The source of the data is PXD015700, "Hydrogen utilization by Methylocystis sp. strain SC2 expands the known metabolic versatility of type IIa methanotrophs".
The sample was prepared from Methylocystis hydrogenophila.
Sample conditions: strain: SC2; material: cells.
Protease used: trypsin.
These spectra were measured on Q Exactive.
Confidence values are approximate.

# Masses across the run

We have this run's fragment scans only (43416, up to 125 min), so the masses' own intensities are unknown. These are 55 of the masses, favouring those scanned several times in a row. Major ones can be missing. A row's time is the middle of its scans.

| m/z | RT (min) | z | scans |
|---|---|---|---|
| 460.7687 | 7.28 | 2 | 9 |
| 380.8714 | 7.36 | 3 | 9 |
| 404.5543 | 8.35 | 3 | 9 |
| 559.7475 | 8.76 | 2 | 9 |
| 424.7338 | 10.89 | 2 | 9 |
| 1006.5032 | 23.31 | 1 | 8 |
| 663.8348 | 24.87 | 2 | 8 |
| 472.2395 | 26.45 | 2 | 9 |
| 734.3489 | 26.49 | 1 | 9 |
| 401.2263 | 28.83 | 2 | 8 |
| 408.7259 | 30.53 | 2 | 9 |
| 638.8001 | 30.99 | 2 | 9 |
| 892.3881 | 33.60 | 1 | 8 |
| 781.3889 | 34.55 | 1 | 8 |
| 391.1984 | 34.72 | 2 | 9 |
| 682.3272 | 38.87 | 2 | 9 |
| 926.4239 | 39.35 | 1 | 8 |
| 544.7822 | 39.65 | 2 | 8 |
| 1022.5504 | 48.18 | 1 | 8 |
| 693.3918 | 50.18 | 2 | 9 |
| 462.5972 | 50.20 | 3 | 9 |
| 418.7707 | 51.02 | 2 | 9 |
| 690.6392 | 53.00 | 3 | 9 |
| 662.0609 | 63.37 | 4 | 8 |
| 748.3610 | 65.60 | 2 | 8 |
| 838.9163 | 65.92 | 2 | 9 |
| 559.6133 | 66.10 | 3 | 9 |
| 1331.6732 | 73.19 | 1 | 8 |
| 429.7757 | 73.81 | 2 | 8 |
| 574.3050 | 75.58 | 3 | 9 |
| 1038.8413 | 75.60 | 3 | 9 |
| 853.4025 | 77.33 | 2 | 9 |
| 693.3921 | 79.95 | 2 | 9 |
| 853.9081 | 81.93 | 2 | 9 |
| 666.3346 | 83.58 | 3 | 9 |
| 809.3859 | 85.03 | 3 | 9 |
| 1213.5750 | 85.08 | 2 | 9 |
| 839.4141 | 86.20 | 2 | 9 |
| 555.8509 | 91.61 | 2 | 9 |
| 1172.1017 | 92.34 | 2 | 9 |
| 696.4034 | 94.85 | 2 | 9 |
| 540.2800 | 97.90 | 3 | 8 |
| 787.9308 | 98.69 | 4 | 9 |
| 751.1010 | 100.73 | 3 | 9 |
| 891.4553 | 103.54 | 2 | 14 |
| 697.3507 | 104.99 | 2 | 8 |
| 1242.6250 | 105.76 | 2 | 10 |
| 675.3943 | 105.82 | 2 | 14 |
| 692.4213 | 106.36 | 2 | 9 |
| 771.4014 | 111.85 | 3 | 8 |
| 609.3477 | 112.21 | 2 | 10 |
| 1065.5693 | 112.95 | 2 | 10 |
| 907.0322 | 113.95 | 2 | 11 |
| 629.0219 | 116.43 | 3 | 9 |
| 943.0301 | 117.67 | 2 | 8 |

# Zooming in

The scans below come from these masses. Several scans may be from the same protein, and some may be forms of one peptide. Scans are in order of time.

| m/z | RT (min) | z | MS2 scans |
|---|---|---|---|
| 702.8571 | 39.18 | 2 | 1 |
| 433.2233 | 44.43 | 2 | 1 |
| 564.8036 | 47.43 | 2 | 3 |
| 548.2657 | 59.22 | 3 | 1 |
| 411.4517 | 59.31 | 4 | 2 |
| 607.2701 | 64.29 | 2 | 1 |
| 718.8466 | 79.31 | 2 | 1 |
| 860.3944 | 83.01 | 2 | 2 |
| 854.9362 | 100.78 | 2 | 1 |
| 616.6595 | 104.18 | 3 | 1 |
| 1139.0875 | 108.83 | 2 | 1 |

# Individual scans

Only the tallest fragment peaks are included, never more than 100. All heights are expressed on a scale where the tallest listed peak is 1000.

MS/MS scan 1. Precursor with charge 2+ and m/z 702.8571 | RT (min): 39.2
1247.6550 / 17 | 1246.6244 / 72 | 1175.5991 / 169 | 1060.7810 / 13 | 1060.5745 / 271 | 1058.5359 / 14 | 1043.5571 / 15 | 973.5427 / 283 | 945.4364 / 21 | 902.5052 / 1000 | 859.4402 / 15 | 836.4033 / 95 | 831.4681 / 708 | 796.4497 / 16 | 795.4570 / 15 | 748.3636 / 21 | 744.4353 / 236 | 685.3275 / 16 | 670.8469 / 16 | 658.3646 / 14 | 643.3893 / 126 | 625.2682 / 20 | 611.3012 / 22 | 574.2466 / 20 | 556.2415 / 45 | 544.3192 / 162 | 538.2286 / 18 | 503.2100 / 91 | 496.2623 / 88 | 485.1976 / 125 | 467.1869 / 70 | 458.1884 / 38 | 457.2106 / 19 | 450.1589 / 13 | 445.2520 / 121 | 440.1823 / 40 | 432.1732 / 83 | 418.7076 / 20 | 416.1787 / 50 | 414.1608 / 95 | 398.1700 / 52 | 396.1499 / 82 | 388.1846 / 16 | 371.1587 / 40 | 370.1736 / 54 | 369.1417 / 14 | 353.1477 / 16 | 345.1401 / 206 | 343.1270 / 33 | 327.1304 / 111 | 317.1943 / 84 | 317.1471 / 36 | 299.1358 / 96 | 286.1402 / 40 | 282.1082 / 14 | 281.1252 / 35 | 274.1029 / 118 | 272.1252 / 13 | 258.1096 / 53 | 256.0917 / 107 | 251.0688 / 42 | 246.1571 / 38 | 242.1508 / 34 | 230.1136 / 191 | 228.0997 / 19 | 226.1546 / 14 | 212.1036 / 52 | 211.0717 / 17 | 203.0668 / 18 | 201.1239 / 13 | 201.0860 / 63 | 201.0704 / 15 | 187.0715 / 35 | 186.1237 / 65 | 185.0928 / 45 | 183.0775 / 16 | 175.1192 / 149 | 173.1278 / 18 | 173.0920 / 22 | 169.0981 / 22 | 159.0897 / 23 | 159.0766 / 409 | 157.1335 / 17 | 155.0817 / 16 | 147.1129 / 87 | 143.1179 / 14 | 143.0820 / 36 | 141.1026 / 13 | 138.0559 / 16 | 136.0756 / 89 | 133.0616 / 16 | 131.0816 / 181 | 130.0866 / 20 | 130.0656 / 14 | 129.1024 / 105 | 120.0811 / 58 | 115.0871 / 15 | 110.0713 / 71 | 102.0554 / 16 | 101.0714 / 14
Call: unknown

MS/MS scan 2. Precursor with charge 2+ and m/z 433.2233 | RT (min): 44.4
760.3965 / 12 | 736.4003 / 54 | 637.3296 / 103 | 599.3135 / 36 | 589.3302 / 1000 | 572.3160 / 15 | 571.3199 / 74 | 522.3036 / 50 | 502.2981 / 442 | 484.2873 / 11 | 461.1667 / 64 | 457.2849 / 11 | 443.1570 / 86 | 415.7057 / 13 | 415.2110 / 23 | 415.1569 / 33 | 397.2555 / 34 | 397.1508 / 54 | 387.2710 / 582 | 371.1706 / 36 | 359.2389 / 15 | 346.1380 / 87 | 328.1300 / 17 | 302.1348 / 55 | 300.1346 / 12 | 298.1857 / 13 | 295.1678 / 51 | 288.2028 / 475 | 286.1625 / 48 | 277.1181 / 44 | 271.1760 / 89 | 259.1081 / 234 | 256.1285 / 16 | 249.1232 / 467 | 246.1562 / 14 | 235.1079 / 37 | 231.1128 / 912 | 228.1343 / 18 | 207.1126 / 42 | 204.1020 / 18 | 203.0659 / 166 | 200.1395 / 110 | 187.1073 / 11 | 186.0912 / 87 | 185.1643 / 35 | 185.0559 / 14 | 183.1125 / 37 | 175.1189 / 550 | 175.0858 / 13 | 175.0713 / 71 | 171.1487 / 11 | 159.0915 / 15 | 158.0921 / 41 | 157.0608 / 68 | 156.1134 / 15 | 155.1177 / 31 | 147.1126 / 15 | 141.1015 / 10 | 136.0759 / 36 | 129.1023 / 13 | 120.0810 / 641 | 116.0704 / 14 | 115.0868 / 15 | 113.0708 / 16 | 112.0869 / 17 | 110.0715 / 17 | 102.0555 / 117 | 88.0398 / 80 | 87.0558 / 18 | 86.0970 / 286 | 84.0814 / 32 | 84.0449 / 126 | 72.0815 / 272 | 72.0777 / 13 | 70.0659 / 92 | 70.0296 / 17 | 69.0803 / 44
Call: EFSDVIR
Match confidence: 99%
Protein: Acyl-CoA synthetase (F7D13_15280, A0ABX6ELJ3, Methylocystis rosea)
Fragment assignments: [(72.0815, "immonium V"), (84.0449, "immonium E-H2O"), (86.0970, "immonium L/I"), (88.0398, "immonium D"), (102.0555, "a1"), (112.0869, "immonium R-NH3"), (120.0810, "immonium F"), (158.0921, "y1-NH3"), (175.0713, "internal-SD-CO"), (175.1189, "y1"), (185.0559, "internal-SD-H2O"), (203.0659, "internal-SD"), (207.1126, "internal-FS-CO"), (235.1079, "internal-FS"), (249.1232, "a2"), (259.1081, "b2-H2O"), (271.1760, "y2-NH3"), (277.1181, "b2"), (286.1625, "y5-H2O++"), (288.2028, "y2"), (295.1678, "y5++"), (302.1348, "internal-SDV"), (346.1380, "b3-H2O"), (387.2710, "y3"), (461.1667, "b4-H2O"), (484.2873, "y4-H2O"), (502.2981, "y4"), (571.3199, "y5-H2O"), (589.3302, "y5"), (736.4003, "y6")]

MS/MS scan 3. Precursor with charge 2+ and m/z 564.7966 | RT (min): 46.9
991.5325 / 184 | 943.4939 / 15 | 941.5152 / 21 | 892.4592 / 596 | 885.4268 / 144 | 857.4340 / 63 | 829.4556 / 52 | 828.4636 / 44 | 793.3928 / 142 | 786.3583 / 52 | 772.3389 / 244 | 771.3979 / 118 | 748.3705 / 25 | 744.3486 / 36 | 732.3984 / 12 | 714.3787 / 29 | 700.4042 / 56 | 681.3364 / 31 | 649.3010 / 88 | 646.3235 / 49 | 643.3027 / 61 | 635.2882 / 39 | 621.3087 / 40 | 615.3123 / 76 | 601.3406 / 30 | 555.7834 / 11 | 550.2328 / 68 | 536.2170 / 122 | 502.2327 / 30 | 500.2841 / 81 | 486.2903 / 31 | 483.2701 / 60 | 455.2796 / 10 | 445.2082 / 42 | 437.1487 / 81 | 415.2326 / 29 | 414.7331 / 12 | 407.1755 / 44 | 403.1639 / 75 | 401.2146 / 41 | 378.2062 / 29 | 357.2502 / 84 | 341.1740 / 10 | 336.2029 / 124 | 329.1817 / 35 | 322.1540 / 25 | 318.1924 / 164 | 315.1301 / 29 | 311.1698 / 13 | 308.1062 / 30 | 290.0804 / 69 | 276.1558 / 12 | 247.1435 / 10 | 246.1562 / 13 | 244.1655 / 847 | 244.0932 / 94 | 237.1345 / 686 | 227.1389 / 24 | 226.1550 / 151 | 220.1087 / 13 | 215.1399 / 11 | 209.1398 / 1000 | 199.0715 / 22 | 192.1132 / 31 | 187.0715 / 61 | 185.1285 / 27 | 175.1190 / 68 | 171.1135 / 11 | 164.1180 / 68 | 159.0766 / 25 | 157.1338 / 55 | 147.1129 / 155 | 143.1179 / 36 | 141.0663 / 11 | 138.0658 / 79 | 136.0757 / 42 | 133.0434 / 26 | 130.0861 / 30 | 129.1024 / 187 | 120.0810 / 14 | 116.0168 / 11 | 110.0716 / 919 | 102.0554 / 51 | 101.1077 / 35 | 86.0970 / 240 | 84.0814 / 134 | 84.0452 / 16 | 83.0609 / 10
Call: HVVFC[Carbamidomethyl]ELPK
Match confidence: 99%
Protein: Acyl-CoA synthetase (F7D13_15280, A0ABX6ELJ3, Methylocystis rosea)
Fragment assignments: [(84.0452, "immonium E-H2O"), (84.0814, "immonium K-NH3"), (86.0970, "immonium L/I"), (101.1077, "immonium K"), (102.0554, "immonium E"), (110.0716, "immonium H"), (120.0810, "immonium F"), (129.1024, "y1-H2O"), (130.0861, "y1-NH3"), (133.0434, "immonium C(cam)"), (147.1129, "y1"), (209.1398, "a2"), (226.1550, "y2-H2O"), (227.1389, "y2-NH3"), (237.1345, "b2"), (244.1655, "y2"), (247.1435, "internal-VF"), (290.0804, "internal-C[Carbamidomethyl]E"), (308.1062, "internal-FC[Carbamidomethyl]"), (318.1924, "b3-H2O"), (322.1540, "b5++"), (336.2029, "b3"), (357.2502, "y3"), (403.1639, "internal-C[Carbamidomethyl]EL"), (407.1755, "internal-VFC[Carbamidomethyl]"), (437.1487, "internal-FC[Carbamidomethyl]E"), (455.2796, "a4"), (483.2701, "b4"), (486.2903, "y4"), (536.2170, "internal-VFC[Carbamidomethyl]E"), (550.2328, "internal-FC[Carbamidomethyl]EL"), (643.3027, "b5"), (646.3235, "y5"), (744.3486, "a6"), (772.3389, "b6"), (793.3928, "y6"), (857.4340, "a7"), (885.4268, "b7"), (892.4592, "y7"), (991.5325, "y8")]

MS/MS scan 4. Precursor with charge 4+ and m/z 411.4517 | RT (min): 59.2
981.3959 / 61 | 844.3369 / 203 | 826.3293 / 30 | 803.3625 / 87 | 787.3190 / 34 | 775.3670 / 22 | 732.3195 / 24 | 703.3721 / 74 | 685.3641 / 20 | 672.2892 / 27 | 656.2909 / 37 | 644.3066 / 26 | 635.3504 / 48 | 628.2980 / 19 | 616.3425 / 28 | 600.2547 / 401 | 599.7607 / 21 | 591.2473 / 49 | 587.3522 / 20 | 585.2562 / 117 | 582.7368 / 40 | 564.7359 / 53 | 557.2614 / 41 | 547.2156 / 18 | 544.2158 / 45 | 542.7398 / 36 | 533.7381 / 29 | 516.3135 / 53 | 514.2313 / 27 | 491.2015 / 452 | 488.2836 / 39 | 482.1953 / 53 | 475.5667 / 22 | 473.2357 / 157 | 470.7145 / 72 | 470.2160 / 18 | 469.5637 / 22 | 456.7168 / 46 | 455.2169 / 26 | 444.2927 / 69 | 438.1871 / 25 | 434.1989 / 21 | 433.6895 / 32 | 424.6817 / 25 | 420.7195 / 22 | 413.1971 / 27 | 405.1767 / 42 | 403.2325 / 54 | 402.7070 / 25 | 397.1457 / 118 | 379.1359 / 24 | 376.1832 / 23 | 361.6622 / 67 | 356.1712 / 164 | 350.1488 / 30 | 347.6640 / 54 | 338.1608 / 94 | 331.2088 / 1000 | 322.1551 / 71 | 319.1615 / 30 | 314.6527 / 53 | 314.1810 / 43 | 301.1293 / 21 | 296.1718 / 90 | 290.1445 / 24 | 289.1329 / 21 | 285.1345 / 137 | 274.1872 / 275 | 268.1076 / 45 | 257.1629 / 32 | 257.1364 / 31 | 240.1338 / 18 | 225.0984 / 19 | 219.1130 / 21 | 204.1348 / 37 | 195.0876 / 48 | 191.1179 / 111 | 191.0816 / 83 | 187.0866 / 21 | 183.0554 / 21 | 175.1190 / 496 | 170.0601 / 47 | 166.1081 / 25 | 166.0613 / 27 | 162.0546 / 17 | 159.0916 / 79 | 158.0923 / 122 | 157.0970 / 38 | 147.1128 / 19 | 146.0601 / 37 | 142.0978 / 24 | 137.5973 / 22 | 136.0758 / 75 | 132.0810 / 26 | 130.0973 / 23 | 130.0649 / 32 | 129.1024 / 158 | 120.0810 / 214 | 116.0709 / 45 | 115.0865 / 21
Call: AFHGGWFHSGDLGVR
Match confidence: 99%
Protein: Acyl-CoA synthetase (F7D13_15280, A0ABX6ELJ3, Methylocystis rosea)
Fragment assignments: [(120.0810, "immonium F"), (129.1024, "internal-GV-CO"), (137.5973, "y2++"), (157.0970, "internal-GV"), (158.0923, "y1-NH3"), (159.0916, "immonium W"), (166.1081, "y3++"), (175.1190, "y1"), (191.1179, "a2"), (195.0876, "internal-HG"), (219.1130, "b2"), (225.0984, "internal-HS"), (257.1629, "y2-NH3"), (274.1872, "y2"), (285.1345, "internal-FH"), (301.1293, "internal-GGW"), (314.1810, "y3-NH3"), (331.2088, "y3"), (338.1608, "b3-H2O"), (356.1712, "b3"), (397.1457, "internal-HSGD"), (413.1971, "b4"), (420.7195, "y8++"), (438.1871, "internal-HGGW"), (444.2927, "y4"), (470.2160, "b5"), (470.7145, "b8++"), (475.5667, "y13+++"), (514.2313, "b9++"), (533.7381, "b10-H2O++"), (542.7398, "b10++"), (591.2473, "b11-H2O++"), (600.2547, "b11++"), (616.3425, "y6"), (628.2980, "a6"), (656.2909, "b6"), (685.3641, "y7-H2O"), (703.3721, "y7"), (775.3670, "a7"), (803.3625, "b7")]

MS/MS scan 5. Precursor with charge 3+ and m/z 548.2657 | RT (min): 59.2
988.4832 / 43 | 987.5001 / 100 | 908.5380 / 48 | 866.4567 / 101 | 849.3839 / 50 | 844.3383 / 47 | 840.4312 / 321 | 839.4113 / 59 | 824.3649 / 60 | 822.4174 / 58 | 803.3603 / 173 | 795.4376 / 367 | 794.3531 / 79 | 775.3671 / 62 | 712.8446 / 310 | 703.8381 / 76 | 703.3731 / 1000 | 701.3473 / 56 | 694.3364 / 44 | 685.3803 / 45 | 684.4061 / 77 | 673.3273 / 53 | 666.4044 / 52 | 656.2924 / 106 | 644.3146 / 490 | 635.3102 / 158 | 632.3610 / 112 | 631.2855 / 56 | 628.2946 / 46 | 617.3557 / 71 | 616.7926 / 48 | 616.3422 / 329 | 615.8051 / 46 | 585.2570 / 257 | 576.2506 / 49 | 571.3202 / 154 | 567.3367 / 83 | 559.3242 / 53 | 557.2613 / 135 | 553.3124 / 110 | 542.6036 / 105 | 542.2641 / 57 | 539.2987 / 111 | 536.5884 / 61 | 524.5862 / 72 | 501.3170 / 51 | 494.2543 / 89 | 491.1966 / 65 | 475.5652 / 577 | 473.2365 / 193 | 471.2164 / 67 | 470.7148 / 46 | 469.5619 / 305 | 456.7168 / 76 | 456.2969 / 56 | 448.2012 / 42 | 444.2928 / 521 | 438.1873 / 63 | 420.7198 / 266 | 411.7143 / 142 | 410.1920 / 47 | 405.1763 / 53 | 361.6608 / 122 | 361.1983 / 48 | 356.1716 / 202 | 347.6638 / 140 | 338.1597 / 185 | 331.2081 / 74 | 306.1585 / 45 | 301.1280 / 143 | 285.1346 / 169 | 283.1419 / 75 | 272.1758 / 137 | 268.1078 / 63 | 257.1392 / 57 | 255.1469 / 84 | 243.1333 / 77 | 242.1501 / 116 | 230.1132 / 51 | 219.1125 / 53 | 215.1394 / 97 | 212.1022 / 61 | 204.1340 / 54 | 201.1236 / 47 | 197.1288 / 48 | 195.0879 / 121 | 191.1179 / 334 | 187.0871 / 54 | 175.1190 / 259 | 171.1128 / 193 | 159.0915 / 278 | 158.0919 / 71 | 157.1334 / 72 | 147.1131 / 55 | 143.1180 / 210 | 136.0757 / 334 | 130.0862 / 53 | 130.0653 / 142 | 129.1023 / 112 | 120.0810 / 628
The same neutral mass as scan 4, in a different charge state and at about the same time. Recurring here: scan 4's b8++, y1, y3, y4, y6, y7, y8++ and y13+++.
Call: AFHGGWFHSGDLGVR
Match confidence: 99%
Protein: Acyl-CoA synthetase (F7D13_15280, A0ABX6ELJ3, Methylocystis rosea)
Fragment assignments: [(120.0810, "immonium F"), (143.1180, "internal-LG-CO"), (158.0919, "y1-NH3"), (159.0915, "immonium W"), (171.1128, "internal-LG"), (175.1190, "y1"), (191.1179, "a2"), (195.0879, "internal-HG"), (219.1125, "b2"), (257.1392, "internal-FH-CO"), (285.1346, "internal-FH"), (301.1280, "internal-GGW"), (331.2081, "y3"), (338.1597, "b3-H2O"), (356.1716, "b3"), (411.7143, "y8-H2O++"), (420.7198, "y8++"), (438.1873, "internal-HGGW"), (444.2928, "y4"), (448.2012, "internal-GGWF"), (470.7148, "b8++"), (471.2164, "internal-WFH"), (475.5652, "y13+++"), (494.2543, "y9++"), (524.5862, "y14+++"), (542.2641, "p-H2O+++"), (542.6036, "p-H2O+++ isotope"), (559.3242, "y5"), (615.8051, "y11++"), (616.3422, "y6"), (628.2946, "a6"), (635.3102, "y12-H2O++"), (644.3146, "y12++"), (656.2924, "b6"), (703.3731, "y7"), (703.8381, "y13-H2O++"), (712.8446, "y13++"), (775.3671, "a7"), (803.3603, "b7"), (822.4174, "y8-H2O"), (840.4312, "y8"), (987.5001, "y9")]

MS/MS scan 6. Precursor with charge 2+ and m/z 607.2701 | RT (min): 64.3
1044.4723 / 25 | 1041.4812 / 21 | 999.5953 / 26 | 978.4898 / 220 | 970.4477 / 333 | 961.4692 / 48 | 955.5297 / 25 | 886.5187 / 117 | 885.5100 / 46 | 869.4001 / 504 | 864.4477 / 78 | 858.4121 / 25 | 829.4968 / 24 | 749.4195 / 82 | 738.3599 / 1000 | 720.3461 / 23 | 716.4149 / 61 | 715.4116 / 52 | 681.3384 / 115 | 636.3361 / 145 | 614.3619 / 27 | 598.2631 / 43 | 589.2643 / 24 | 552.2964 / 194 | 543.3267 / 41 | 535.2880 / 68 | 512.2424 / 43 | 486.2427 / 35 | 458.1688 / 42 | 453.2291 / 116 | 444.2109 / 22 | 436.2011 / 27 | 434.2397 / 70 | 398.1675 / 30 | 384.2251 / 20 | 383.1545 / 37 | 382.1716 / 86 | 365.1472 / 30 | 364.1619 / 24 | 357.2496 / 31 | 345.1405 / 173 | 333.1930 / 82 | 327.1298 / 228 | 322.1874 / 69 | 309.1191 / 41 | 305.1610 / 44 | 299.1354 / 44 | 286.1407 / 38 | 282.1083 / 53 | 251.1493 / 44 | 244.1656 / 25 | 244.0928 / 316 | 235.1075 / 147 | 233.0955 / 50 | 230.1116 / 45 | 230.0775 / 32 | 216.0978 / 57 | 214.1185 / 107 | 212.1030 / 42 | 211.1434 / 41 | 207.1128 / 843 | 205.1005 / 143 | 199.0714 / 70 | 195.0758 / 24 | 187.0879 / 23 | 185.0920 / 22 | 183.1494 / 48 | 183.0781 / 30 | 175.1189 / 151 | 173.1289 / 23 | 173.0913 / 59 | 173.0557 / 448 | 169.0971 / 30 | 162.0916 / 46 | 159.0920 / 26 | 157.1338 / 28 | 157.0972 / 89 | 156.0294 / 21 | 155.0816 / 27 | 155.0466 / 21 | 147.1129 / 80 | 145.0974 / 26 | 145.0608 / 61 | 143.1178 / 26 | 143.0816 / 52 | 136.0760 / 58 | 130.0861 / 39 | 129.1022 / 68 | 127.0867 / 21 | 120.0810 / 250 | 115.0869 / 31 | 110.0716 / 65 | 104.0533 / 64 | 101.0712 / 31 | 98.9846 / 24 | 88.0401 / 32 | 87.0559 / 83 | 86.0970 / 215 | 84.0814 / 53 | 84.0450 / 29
Call: DGATMGEVMFR
Match confidence: 99%
Protein: Acyl-CoA synthetase (F7D13_15280, A0ABX6ELJ3, Methylocystis rosea)
Fragment assignments: [(84.0450, "immonium E-H2O"), (88.0401, "a1"), (104.0533, "immonium M"), (120.0810, "immonium F"), (145.0608, "a2"), (145.0974, "internal-AT-CO"), (155.0466, "b2-H2O"), (155.0816, "internal-AT-H2O"), (173.0557, "b2"), (173.0913, "internal-AT"), (175.1189, "y1"), (205.1005, "internal-TM-CO"), (212.1030, "internal-GAT-H2O"), (216.0978, "a3"), (230.1116, "internal-GAT"), (233.0955, "internal-TM"), (244.0928, "b3"), (286.1407, "internal-GEV"), (305.1610, "y2-NH3"), (322.1874, "y2"), (327.1298, "b4-H2O"), (345.1405, "b4"), (436.2011, "y3-NH3"), (453.2291, "y3"), (458.1688, "b5-H2O"), (512.2424, "y9-H2O++"), (552.2964, "y4"), (598.2631, "p-H2O++"), (681.3384, "y5"), (720.3461, "y6-H2O"), (738.3599, "y6"), (869.4001, "y7"), (970.4477, "y8"), (1041.4812, "y9")]
Apparently also in the isolation window: AAALGLTAPISAR, 2+, precursor 606.36. Ions: b2 143.0816, b3 214.1185, b5 384.2251, y5 543.3267, y6 614.3619, y7 715.4116, y9 885.5100

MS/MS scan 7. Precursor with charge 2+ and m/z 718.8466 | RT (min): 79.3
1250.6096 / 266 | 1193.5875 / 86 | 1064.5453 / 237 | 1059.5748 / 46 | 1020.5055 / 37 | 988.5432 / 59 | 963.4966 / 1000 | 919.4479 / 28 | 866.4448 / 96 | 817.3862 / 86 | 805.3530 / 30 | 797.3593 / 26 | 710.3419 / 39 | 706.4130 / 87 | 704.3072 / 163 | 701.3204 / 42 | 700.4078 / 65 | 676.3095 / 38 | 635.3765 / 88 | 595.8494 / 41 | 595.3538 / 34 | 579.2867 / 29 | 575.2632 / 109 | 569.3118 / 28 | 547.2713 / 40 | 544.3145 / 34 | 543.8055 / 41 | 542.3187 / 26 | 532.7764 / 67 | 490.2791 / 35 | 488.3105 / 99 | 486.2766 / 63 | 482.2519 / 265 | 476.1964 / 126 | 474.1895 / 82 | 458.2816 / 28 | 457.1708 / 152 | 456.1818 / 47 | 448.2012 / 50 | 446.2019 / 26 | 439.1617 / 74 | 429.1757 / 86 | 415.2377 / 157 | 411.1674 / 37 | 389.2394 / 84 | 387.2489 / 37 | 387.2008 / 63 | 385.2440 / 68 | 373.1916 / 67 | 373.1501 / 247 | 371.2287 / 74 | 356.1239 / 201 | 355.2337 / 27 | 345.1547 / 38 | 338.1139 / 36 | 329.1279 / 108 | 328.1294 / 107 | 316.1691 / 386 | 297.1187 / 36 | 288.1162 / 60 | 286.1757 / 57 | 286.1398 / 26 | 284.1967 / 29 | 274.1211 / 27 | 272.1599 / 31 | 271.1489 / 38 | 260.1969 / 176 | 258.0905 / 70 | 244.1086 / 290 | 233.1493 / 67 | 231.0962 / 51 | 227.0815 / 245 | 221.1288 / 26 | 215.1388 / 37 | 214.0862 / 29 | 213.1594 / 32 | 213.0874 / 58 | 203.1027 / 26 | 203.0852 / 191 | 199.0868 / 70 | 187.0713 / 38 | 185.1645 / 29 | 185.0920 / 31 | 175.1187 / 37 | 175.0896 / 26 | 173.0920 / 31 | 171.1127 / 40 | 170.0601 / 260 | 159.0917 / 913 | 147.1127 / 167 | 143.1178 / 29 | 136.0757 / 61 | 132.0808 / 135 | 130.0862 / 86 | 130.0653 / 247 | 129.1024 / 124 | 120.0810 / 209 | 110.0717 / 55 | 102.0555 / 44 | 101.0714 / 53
Call: WGETPC[Carbamidomethyl]AFVELK
Match confidence: 99%
Protein: Acyl-CoA synthetase (F7D13_15280, A0ABX6ELJ3, Methylocystis rosea)
Fragment assignments: [(102.0555, "immonium E"), (120.0810, "immonium F"), (129.1024, "y1-H2O"), (130.0862, "y1-NH3"), (147.1127, "y1"), (159.0917, "immonium W"), (187.0713, "internal-GE"), (203.1027, "internal-ET-CO"), (213.0874, "internal-ET-H2O"), (231.0962, "internal-ET"), (244.1086, "b2"), (258.0905, "internal-PC[Carbamidomethyl]"), (260.1969, "y2"), (329.1279, "internal-PC[Carbamidomethyl]A"), (345.1547, "a3"), (371.2287, "y3-H2O"), (373.1501, "b3"), (389.2394, "y3"), (476.1964, "internal-PC[Carbamidomethyl]AF"), (482.2519, "y8++"), (488.3105, "y4"), (532.7764, "y9++"), (575.2632, "internal-PC[Carbamidomethyl]AFV"), (635.3765, "y5"), (704.3072, "internal-PC[Carbamidomethyl]AFVE"), (706.4130, "y6"), (866.4448, "y7"), (963.4966, "y8"), (1064.5453, "y9"), (1193.5875, "y10"), (1250.6096, "y11")]

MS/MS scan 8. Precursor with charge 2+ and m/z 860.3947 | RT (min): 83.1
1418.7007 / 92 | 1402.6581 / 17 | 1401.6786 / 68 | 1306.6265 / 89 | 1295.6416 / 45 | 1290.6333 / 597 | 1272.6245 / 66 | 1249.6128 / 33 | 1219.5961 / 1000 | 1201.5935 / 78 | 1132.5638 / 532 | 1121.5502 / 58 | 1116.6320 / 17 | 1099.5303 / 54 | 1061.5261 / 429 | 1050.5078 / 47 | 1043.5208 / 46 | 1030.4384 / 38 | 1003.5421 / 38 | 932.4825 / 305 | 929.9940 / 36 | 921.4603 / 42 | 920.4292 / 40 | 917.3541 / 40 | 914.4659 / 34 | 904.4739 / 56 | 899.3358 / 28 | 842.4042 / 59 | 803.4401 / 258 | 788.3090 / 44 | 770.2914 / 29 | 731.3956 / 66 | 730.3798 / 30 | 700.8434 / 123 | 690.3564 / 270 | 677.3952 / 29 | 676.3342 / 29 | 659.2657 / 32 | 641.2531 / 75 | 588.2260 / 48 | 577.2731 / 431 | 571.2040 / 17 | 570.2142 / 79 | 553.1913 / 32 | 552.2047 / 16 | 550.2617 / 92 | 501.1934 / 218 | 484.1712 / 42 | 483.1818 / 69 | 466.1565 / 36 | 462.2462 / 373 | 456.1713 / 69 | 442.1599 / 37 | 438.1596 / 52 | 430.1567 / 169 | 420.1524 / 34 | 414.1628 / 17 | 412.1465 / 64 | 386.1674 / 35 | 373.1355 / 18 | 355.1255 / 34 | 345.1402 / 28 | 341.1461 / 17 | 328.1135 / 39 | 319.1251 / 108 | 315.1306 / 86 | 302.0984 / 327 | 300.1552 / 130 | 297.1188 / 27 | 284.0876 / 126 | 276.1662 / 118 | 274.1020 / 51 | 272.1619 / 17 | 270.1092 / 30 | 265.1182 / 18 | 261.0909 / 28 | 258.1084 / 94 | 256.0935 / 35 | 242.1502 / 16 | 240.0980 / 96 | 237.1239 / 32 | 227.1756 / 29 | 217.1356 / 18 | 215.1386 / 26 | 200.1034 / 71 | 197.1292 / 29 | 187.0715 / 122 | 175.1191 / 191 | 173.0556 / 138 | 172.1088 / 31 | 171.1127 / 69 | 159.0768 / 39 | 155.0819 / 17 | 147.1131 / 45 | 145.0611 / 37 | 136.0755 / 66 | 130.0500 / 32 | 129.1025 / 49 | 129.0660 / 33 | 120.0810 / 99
Call: DGEQASAQ[Deamidated]ELIDWTR
Match confidence: 99%
Protein: Acyl-CoA synthetase (F7D13_15280, A0ABX6ELJ3, Methylocystis rosea)
Fragment assignments: [(145.0611, "a2"), (159.0768, "internal-AS"), (172.1088, "internal-QA-CO"), (173.0556, "b2"), (175.1191, "y1"), (187.0715, "internal-GE"), (200.1034, "internal-QA"), (227.1756, "internal-LI"), (240.0980, "internal-EQ-H2O"), (258.1084, "internal-EQ"), (274.1020, "a3"), (276.1662, "y2"), (284.0876, "b3-H2O"), (297.1188, "internal-GEQ-H2O"), (302.0984, "b3"), (315.1306, "internal-GEQ"), (386.1674, "internal-GEQA"), (412.1465, "b4-H2O"), (430.1567, "b4"), (462.2462, "y3"), (483.1818, "b5-H2O"), (484.1712, "b5-NH3"), (501.1934, "b5"), (570.2142, "b6-H2O"), (571.2040, "b6-NH3"), (577.2731, "y4"), (588.2260, "b6"), (641.2531, "b7-H2O"), (659.2657, "b7"), (690.3564, "y5"), (700.8434, "y12-H2O++"), (770.2914, "b8-H2O"), (788.3090, "b8"), (803.4401, "y6"), (899.3358, "b9-H2O"), (914.4659, "y7-H2O"), (917.3541, "b9"), (932.4825, "y7"), (1030.4384, "b10"), (1043.5208, "y8-H2O"), (1061.5261, "y8"), (1132.5638, "y9"), (1201.5935, "y10-H2O"), (1219.5961, "y10"), (1272.6245, "y11-H2O"), (1290.6333, "y11"), (1418.7007, "y12")]

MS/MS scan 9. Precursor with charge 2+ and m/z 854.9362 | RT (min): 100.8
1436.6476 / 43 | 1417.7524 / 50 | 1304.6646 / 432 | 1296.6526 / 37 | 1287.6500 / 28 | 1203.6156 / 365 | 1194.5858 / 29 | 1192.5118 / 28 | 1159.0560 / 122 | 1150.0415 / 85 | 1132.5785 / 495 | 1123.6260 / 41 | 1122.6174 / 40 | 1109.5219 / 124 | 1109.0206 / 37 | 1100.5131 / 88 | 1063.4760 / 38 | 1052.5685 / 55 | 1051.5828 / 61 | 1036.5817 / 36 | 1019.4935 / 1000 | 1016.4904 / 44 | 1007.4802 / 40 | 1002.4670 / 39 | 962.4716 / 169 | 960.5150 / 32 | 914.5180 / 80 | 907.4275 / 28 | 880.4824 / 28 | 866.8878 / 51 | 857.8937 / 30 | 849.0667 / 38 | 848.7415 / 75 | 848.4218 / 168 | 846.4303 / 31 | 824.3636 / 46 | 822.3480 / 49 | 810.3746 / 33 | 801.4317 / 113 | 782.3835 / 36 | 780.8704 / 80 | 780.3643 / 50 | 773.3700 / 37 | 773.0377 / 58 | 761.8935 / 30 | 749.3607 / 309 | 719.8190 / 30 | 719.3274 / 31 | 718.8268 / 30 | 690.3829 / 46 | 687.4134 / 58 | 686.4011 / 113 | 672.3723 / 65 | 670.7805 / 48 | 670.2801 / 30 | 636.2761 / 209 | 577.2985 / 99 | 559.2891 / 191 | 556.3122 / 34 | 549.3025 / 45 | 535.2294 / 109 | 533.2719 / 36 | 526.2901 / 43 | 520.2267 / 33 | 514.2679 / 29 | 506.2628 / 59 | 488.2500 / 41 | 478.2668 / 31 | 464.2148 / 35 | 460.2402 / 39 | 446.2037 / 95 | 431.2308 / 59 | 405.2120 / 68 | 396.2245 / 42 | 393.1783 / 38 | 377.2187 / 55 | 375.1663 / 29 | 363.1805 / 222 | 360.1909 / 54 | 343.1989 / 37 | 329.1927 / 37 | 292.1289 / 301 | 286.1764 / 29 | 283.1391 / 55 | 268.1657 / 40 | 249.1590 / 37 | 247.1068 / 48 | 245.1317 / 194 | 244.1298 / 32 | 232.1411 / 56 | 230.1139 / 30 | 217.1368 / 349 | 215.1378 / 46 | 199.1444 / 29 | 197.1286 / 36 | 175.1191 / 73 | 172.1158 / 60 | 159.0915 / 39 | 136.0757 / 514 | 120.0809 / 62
Call: GAYLTALGNVLTGDMGR
Match confidence: 99%
Protein: Acyl-CoA synthetase (F7D13_15280, A0ABX6ELJ3, Methylocystis rosea)
Fragment assignments: [(136.0757, "immonium Y"), (175.1191, "y1"), (197.1286, "internal-LT-H2O"), (215.1378, "internal-LT"), (232.1411, "y2"), (268.1657, "internal-LTA-H2O"), (286.1764, "internal-LTA"), (292.1289, "b3"), (343.1989, "internal-TALG"), (363.1805, "y3"), (377.2187, "a4"), (405.2120, "b4"), (478.2668, "a5"), (488.2500, "b5-H2O"), (506.2628, "b5"), (535.2294, "y5"), (549.3025, "a6"), (559.2891, "b6-H2O"), (577.2985, "b6"), (636.2761, "y6"), (672.3723, "b7-H2O"), (690.3829, "b7"), (749.3607, "y7"), (846.4303, "p-NH3++"), (848.4218, "y8"), (960.5150, "b10"), (962.4716, "y9"), (1002.4670, "y10-NH3"), (1019.4935, "y10"), (1132.5785, "y11"), (1203.6156, "y12"), (1304.6646, "y13"), (1417.7524, "y14")]

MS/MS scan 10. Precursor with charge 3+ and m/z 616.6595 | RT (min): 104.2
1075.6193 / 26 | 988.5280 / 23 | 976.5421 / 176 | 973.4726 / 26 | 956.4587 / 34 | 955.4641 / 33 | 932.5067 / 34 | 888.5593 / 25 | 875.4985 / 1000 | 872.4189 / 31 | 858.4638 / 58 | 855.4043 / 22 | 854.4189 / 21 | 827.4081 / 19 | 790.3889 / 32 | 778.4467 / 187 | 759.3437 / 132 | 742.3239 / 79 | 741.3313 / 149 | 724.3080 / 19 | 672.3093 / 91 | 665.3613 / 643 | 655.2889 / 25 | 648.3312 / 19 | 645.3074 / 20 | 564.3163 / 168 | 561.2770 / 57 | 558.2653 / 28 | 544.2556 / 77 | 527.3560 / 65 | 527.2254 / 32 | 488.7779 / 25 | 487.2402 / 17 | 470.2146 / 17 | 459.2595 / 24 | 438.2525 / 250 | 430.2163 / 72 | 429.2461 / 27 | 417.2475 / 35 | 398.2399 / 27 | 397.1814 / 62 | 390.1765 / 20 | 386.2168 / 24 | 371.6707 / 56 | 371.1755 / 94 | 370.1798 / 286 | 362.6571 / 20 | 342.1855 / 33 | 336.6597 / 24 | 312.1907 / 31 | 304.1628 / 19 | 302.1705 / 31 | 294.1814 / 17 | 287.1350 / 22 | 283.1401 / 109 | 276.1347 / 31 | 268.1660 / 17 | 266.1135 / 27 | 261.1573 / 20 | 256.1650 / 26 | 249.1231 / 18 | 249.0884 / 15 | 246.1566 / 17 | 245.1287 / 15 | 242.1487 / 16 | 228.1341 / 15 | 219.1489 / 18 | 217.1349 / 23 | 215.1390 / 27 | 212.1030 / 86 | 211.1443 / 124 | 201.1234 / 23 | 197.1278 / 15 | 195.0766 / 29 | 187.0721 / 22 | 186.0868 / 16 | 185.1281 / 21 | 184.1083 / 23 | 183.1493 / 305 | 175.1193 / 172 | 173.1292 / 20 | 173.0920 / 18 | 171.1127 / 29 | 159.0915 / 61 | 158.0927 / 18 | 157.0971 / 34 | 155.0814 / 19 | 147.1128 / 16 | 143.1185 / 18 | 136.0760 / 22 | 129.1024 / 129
Call: NSANFQPLTPITFLER
Match confidence: 98%
Protein: a variant or close relative of Acyl-CoA synthetase (F7D13_15280, A0ABX6ELJ3, Methylocystis rosea)
Fragment assignments: [(158.0927, "y1-NH3"), (175.1193, "y1"), (183.1493, "internal-PL-CO"), (186.0868, "internal-AN"), (197.1278, "internal-LT-H2O"), (211.1443, "internal-PL"), (215.1390, "internal-LT"), (245.1287, "a3"), (249.1231, "internal-TF"), (276.1347, "internal-FQ"), (287.1350, "y2-NH3"), (294.1814, "internal-PLT-H2O"), (304.1628, "y2"), (312.1907, "internal-PLT"), (390.1765, "internal-NFQ"), (417.2475, "y3"), (429.2461, "y7-H2O++"), (438.2525, "y7++"), (459.2595, "internal-PITF"), (488.7779, "y8++"), (564.3163, "y4"), (648.3312, "y5-NH3"), (665.3613, "y5"), (741.3313, "b7-H2O"), (742.3239, "b7-NH3"), (759.3437, "b7"), (778.4467, "y6"), (854.4189, "b8-H2O"), (855.4043, "b8-NH3"), (858.4638, "y7-NH3"), (872.4189, "b8"), (875.4985, "y7"), (955.4641, "b9-H2O"), (956.4587, "b9-NH3"), (973.4726, "b9"), (976.5421, "y8")]

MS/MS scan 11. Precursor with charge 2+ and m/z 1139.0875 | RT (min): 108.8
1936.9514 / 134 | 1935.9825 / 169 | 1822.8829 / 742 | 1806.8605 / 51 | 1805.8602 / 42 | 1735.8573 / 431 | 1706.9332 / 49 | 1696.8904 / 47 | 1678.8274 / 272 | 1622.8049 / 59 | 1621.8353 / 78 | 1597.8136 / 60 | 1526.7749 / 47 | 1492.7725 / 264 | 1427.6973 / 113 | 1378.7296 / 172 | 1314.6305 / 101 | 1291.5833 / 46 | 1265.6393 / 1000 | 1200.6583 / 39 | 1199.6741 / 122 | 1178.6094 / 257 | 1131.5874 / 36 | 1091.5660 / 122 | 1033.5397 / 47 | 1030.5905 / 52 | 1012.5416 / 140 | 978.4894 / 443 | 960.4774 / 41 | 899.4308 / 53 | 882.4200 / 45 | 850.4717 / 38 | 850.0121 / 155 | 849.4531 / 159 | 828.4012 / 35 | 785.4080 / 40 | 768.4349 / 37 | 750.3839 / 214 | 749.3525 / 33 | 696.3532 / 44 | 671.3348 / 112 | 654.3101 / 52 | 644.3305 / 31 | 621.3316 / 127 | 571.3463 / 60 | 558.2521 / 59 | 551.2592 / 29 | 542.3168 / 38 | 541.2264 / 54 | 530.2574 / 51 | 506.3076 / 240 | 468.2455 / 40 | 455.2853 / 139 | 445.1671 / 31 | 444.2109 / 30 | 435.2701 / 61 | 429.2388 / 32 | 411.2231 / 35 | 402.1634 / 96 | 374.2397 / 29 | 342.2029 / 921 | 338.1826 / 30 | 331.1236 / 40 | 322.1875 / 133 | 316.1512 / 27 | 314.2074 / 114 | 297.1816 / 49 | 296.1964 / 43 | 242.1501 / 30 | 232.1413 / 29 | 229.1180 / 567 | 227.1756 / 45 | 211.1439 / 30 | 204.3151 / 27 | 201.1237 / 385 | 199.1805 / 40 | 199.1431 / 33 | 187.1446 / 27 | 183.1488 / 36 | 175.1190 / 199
Call: DIIISGGENISSIEVEDALFR
Match confidence: 99%
Protein: Acyl-CoA synthetase (F7D13_15280, A0ABX6ELJ3, Methylocystis rosea)
Fragment assignments: [(175.1190, "y1"), (199.1805, "internal-II-CO"), (201.1237, "a2"), (227.1756, "internal-II"), (229.1180, "b2"), (314.2074, "a3"), (322.1875, "y2"), (331.1236, "internal-SGGE"), (342.2029, "b3"), (435.2701, "y3"), (444.2109, "internal-ENIS"), (455.2853, "b4"), (506.3076, "y4"), (542.3168, "b5"), (621.3316, "y5"), (750.3839, "y6"), (785.4080, "b8"), (849.4531, "y7"), (882.4200, "b9-NH3"), (899.4308, "b9"), (960.4774, "y8-H2O"), (978.4894, "y8"), (1012.5416, "b10"), (1091.5660, "y9"), (1178.6094, "y10"), (1265.6393, "y11"), (1378.7296, "y12"), (1492.7725, "y13"), (1621.8353, "y14"), (1678.8274, "y15"), (1735.8573, "y16"), (1805.8602, "y17-NH3"), (1806.8605, "y17-NH3 isotope"), (1822.8829, "y17"), (1935.9825, "y18")]

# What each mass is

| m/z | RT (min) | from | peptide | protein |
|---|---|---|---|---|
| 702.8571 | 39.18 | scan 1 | not assigned | - |
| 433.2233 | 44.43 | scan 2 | EFSDVIR | Acyl-CoA synthetase (A0ABX6ELJ3) |
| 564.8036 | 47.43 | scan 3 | HVVFC[Carbamidomethyl]ELPK | Acyl-CoA synthetase (A0ABX6ELJ3) |
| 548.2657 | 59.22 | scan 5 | AFHGGWFHSGDLGVR | Acyl-CoA synthetase (A0ABX6ELJ3) |
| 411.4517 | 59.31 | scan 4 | AFHGGWFHSGDLGVR | Acyl-CoA synthetase (A0ABX6ELJ3) |
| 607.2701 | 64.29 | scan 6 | DGATMGEVMFR | Acyl-CoA synthetase (A0ABX6ELJ3) |
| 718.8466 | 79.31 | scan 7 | WGETPC[Carbamidomethyl]AFVELK | Acyl-CoA synthetase (A0ABX6ELJ3) |
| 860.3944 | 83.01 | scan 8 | DGEQASAQ[Deamidated]ELIDWTR | Acyl-CoA synthetase (A0ABX6ELJ3) |
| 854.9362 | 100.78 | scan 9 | GAYLTALGNVLTGDMGR | Acyl-CoA synthetase (A0ABX6ELJ3) |
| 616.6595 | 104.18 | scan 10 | NSANFQPLTPITFLER | a variant or close relative of Acyl-CoA synthetase (A0ABX6ELJ3) |
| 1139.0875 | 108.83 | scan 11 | DIIISGGENISSIEVEDALFR | Acyl-CoA synthetase (A0ABX6ELJ3) |

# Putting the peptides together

- Scans 2, 3, 4, 5, 6, 7, 8, 9, 10 and 11: 9 peptides of Acyl-CoA synthetase (F7D13_15280, A0ABX6ELJ3, Methylocystis rosea) or of its close relatives.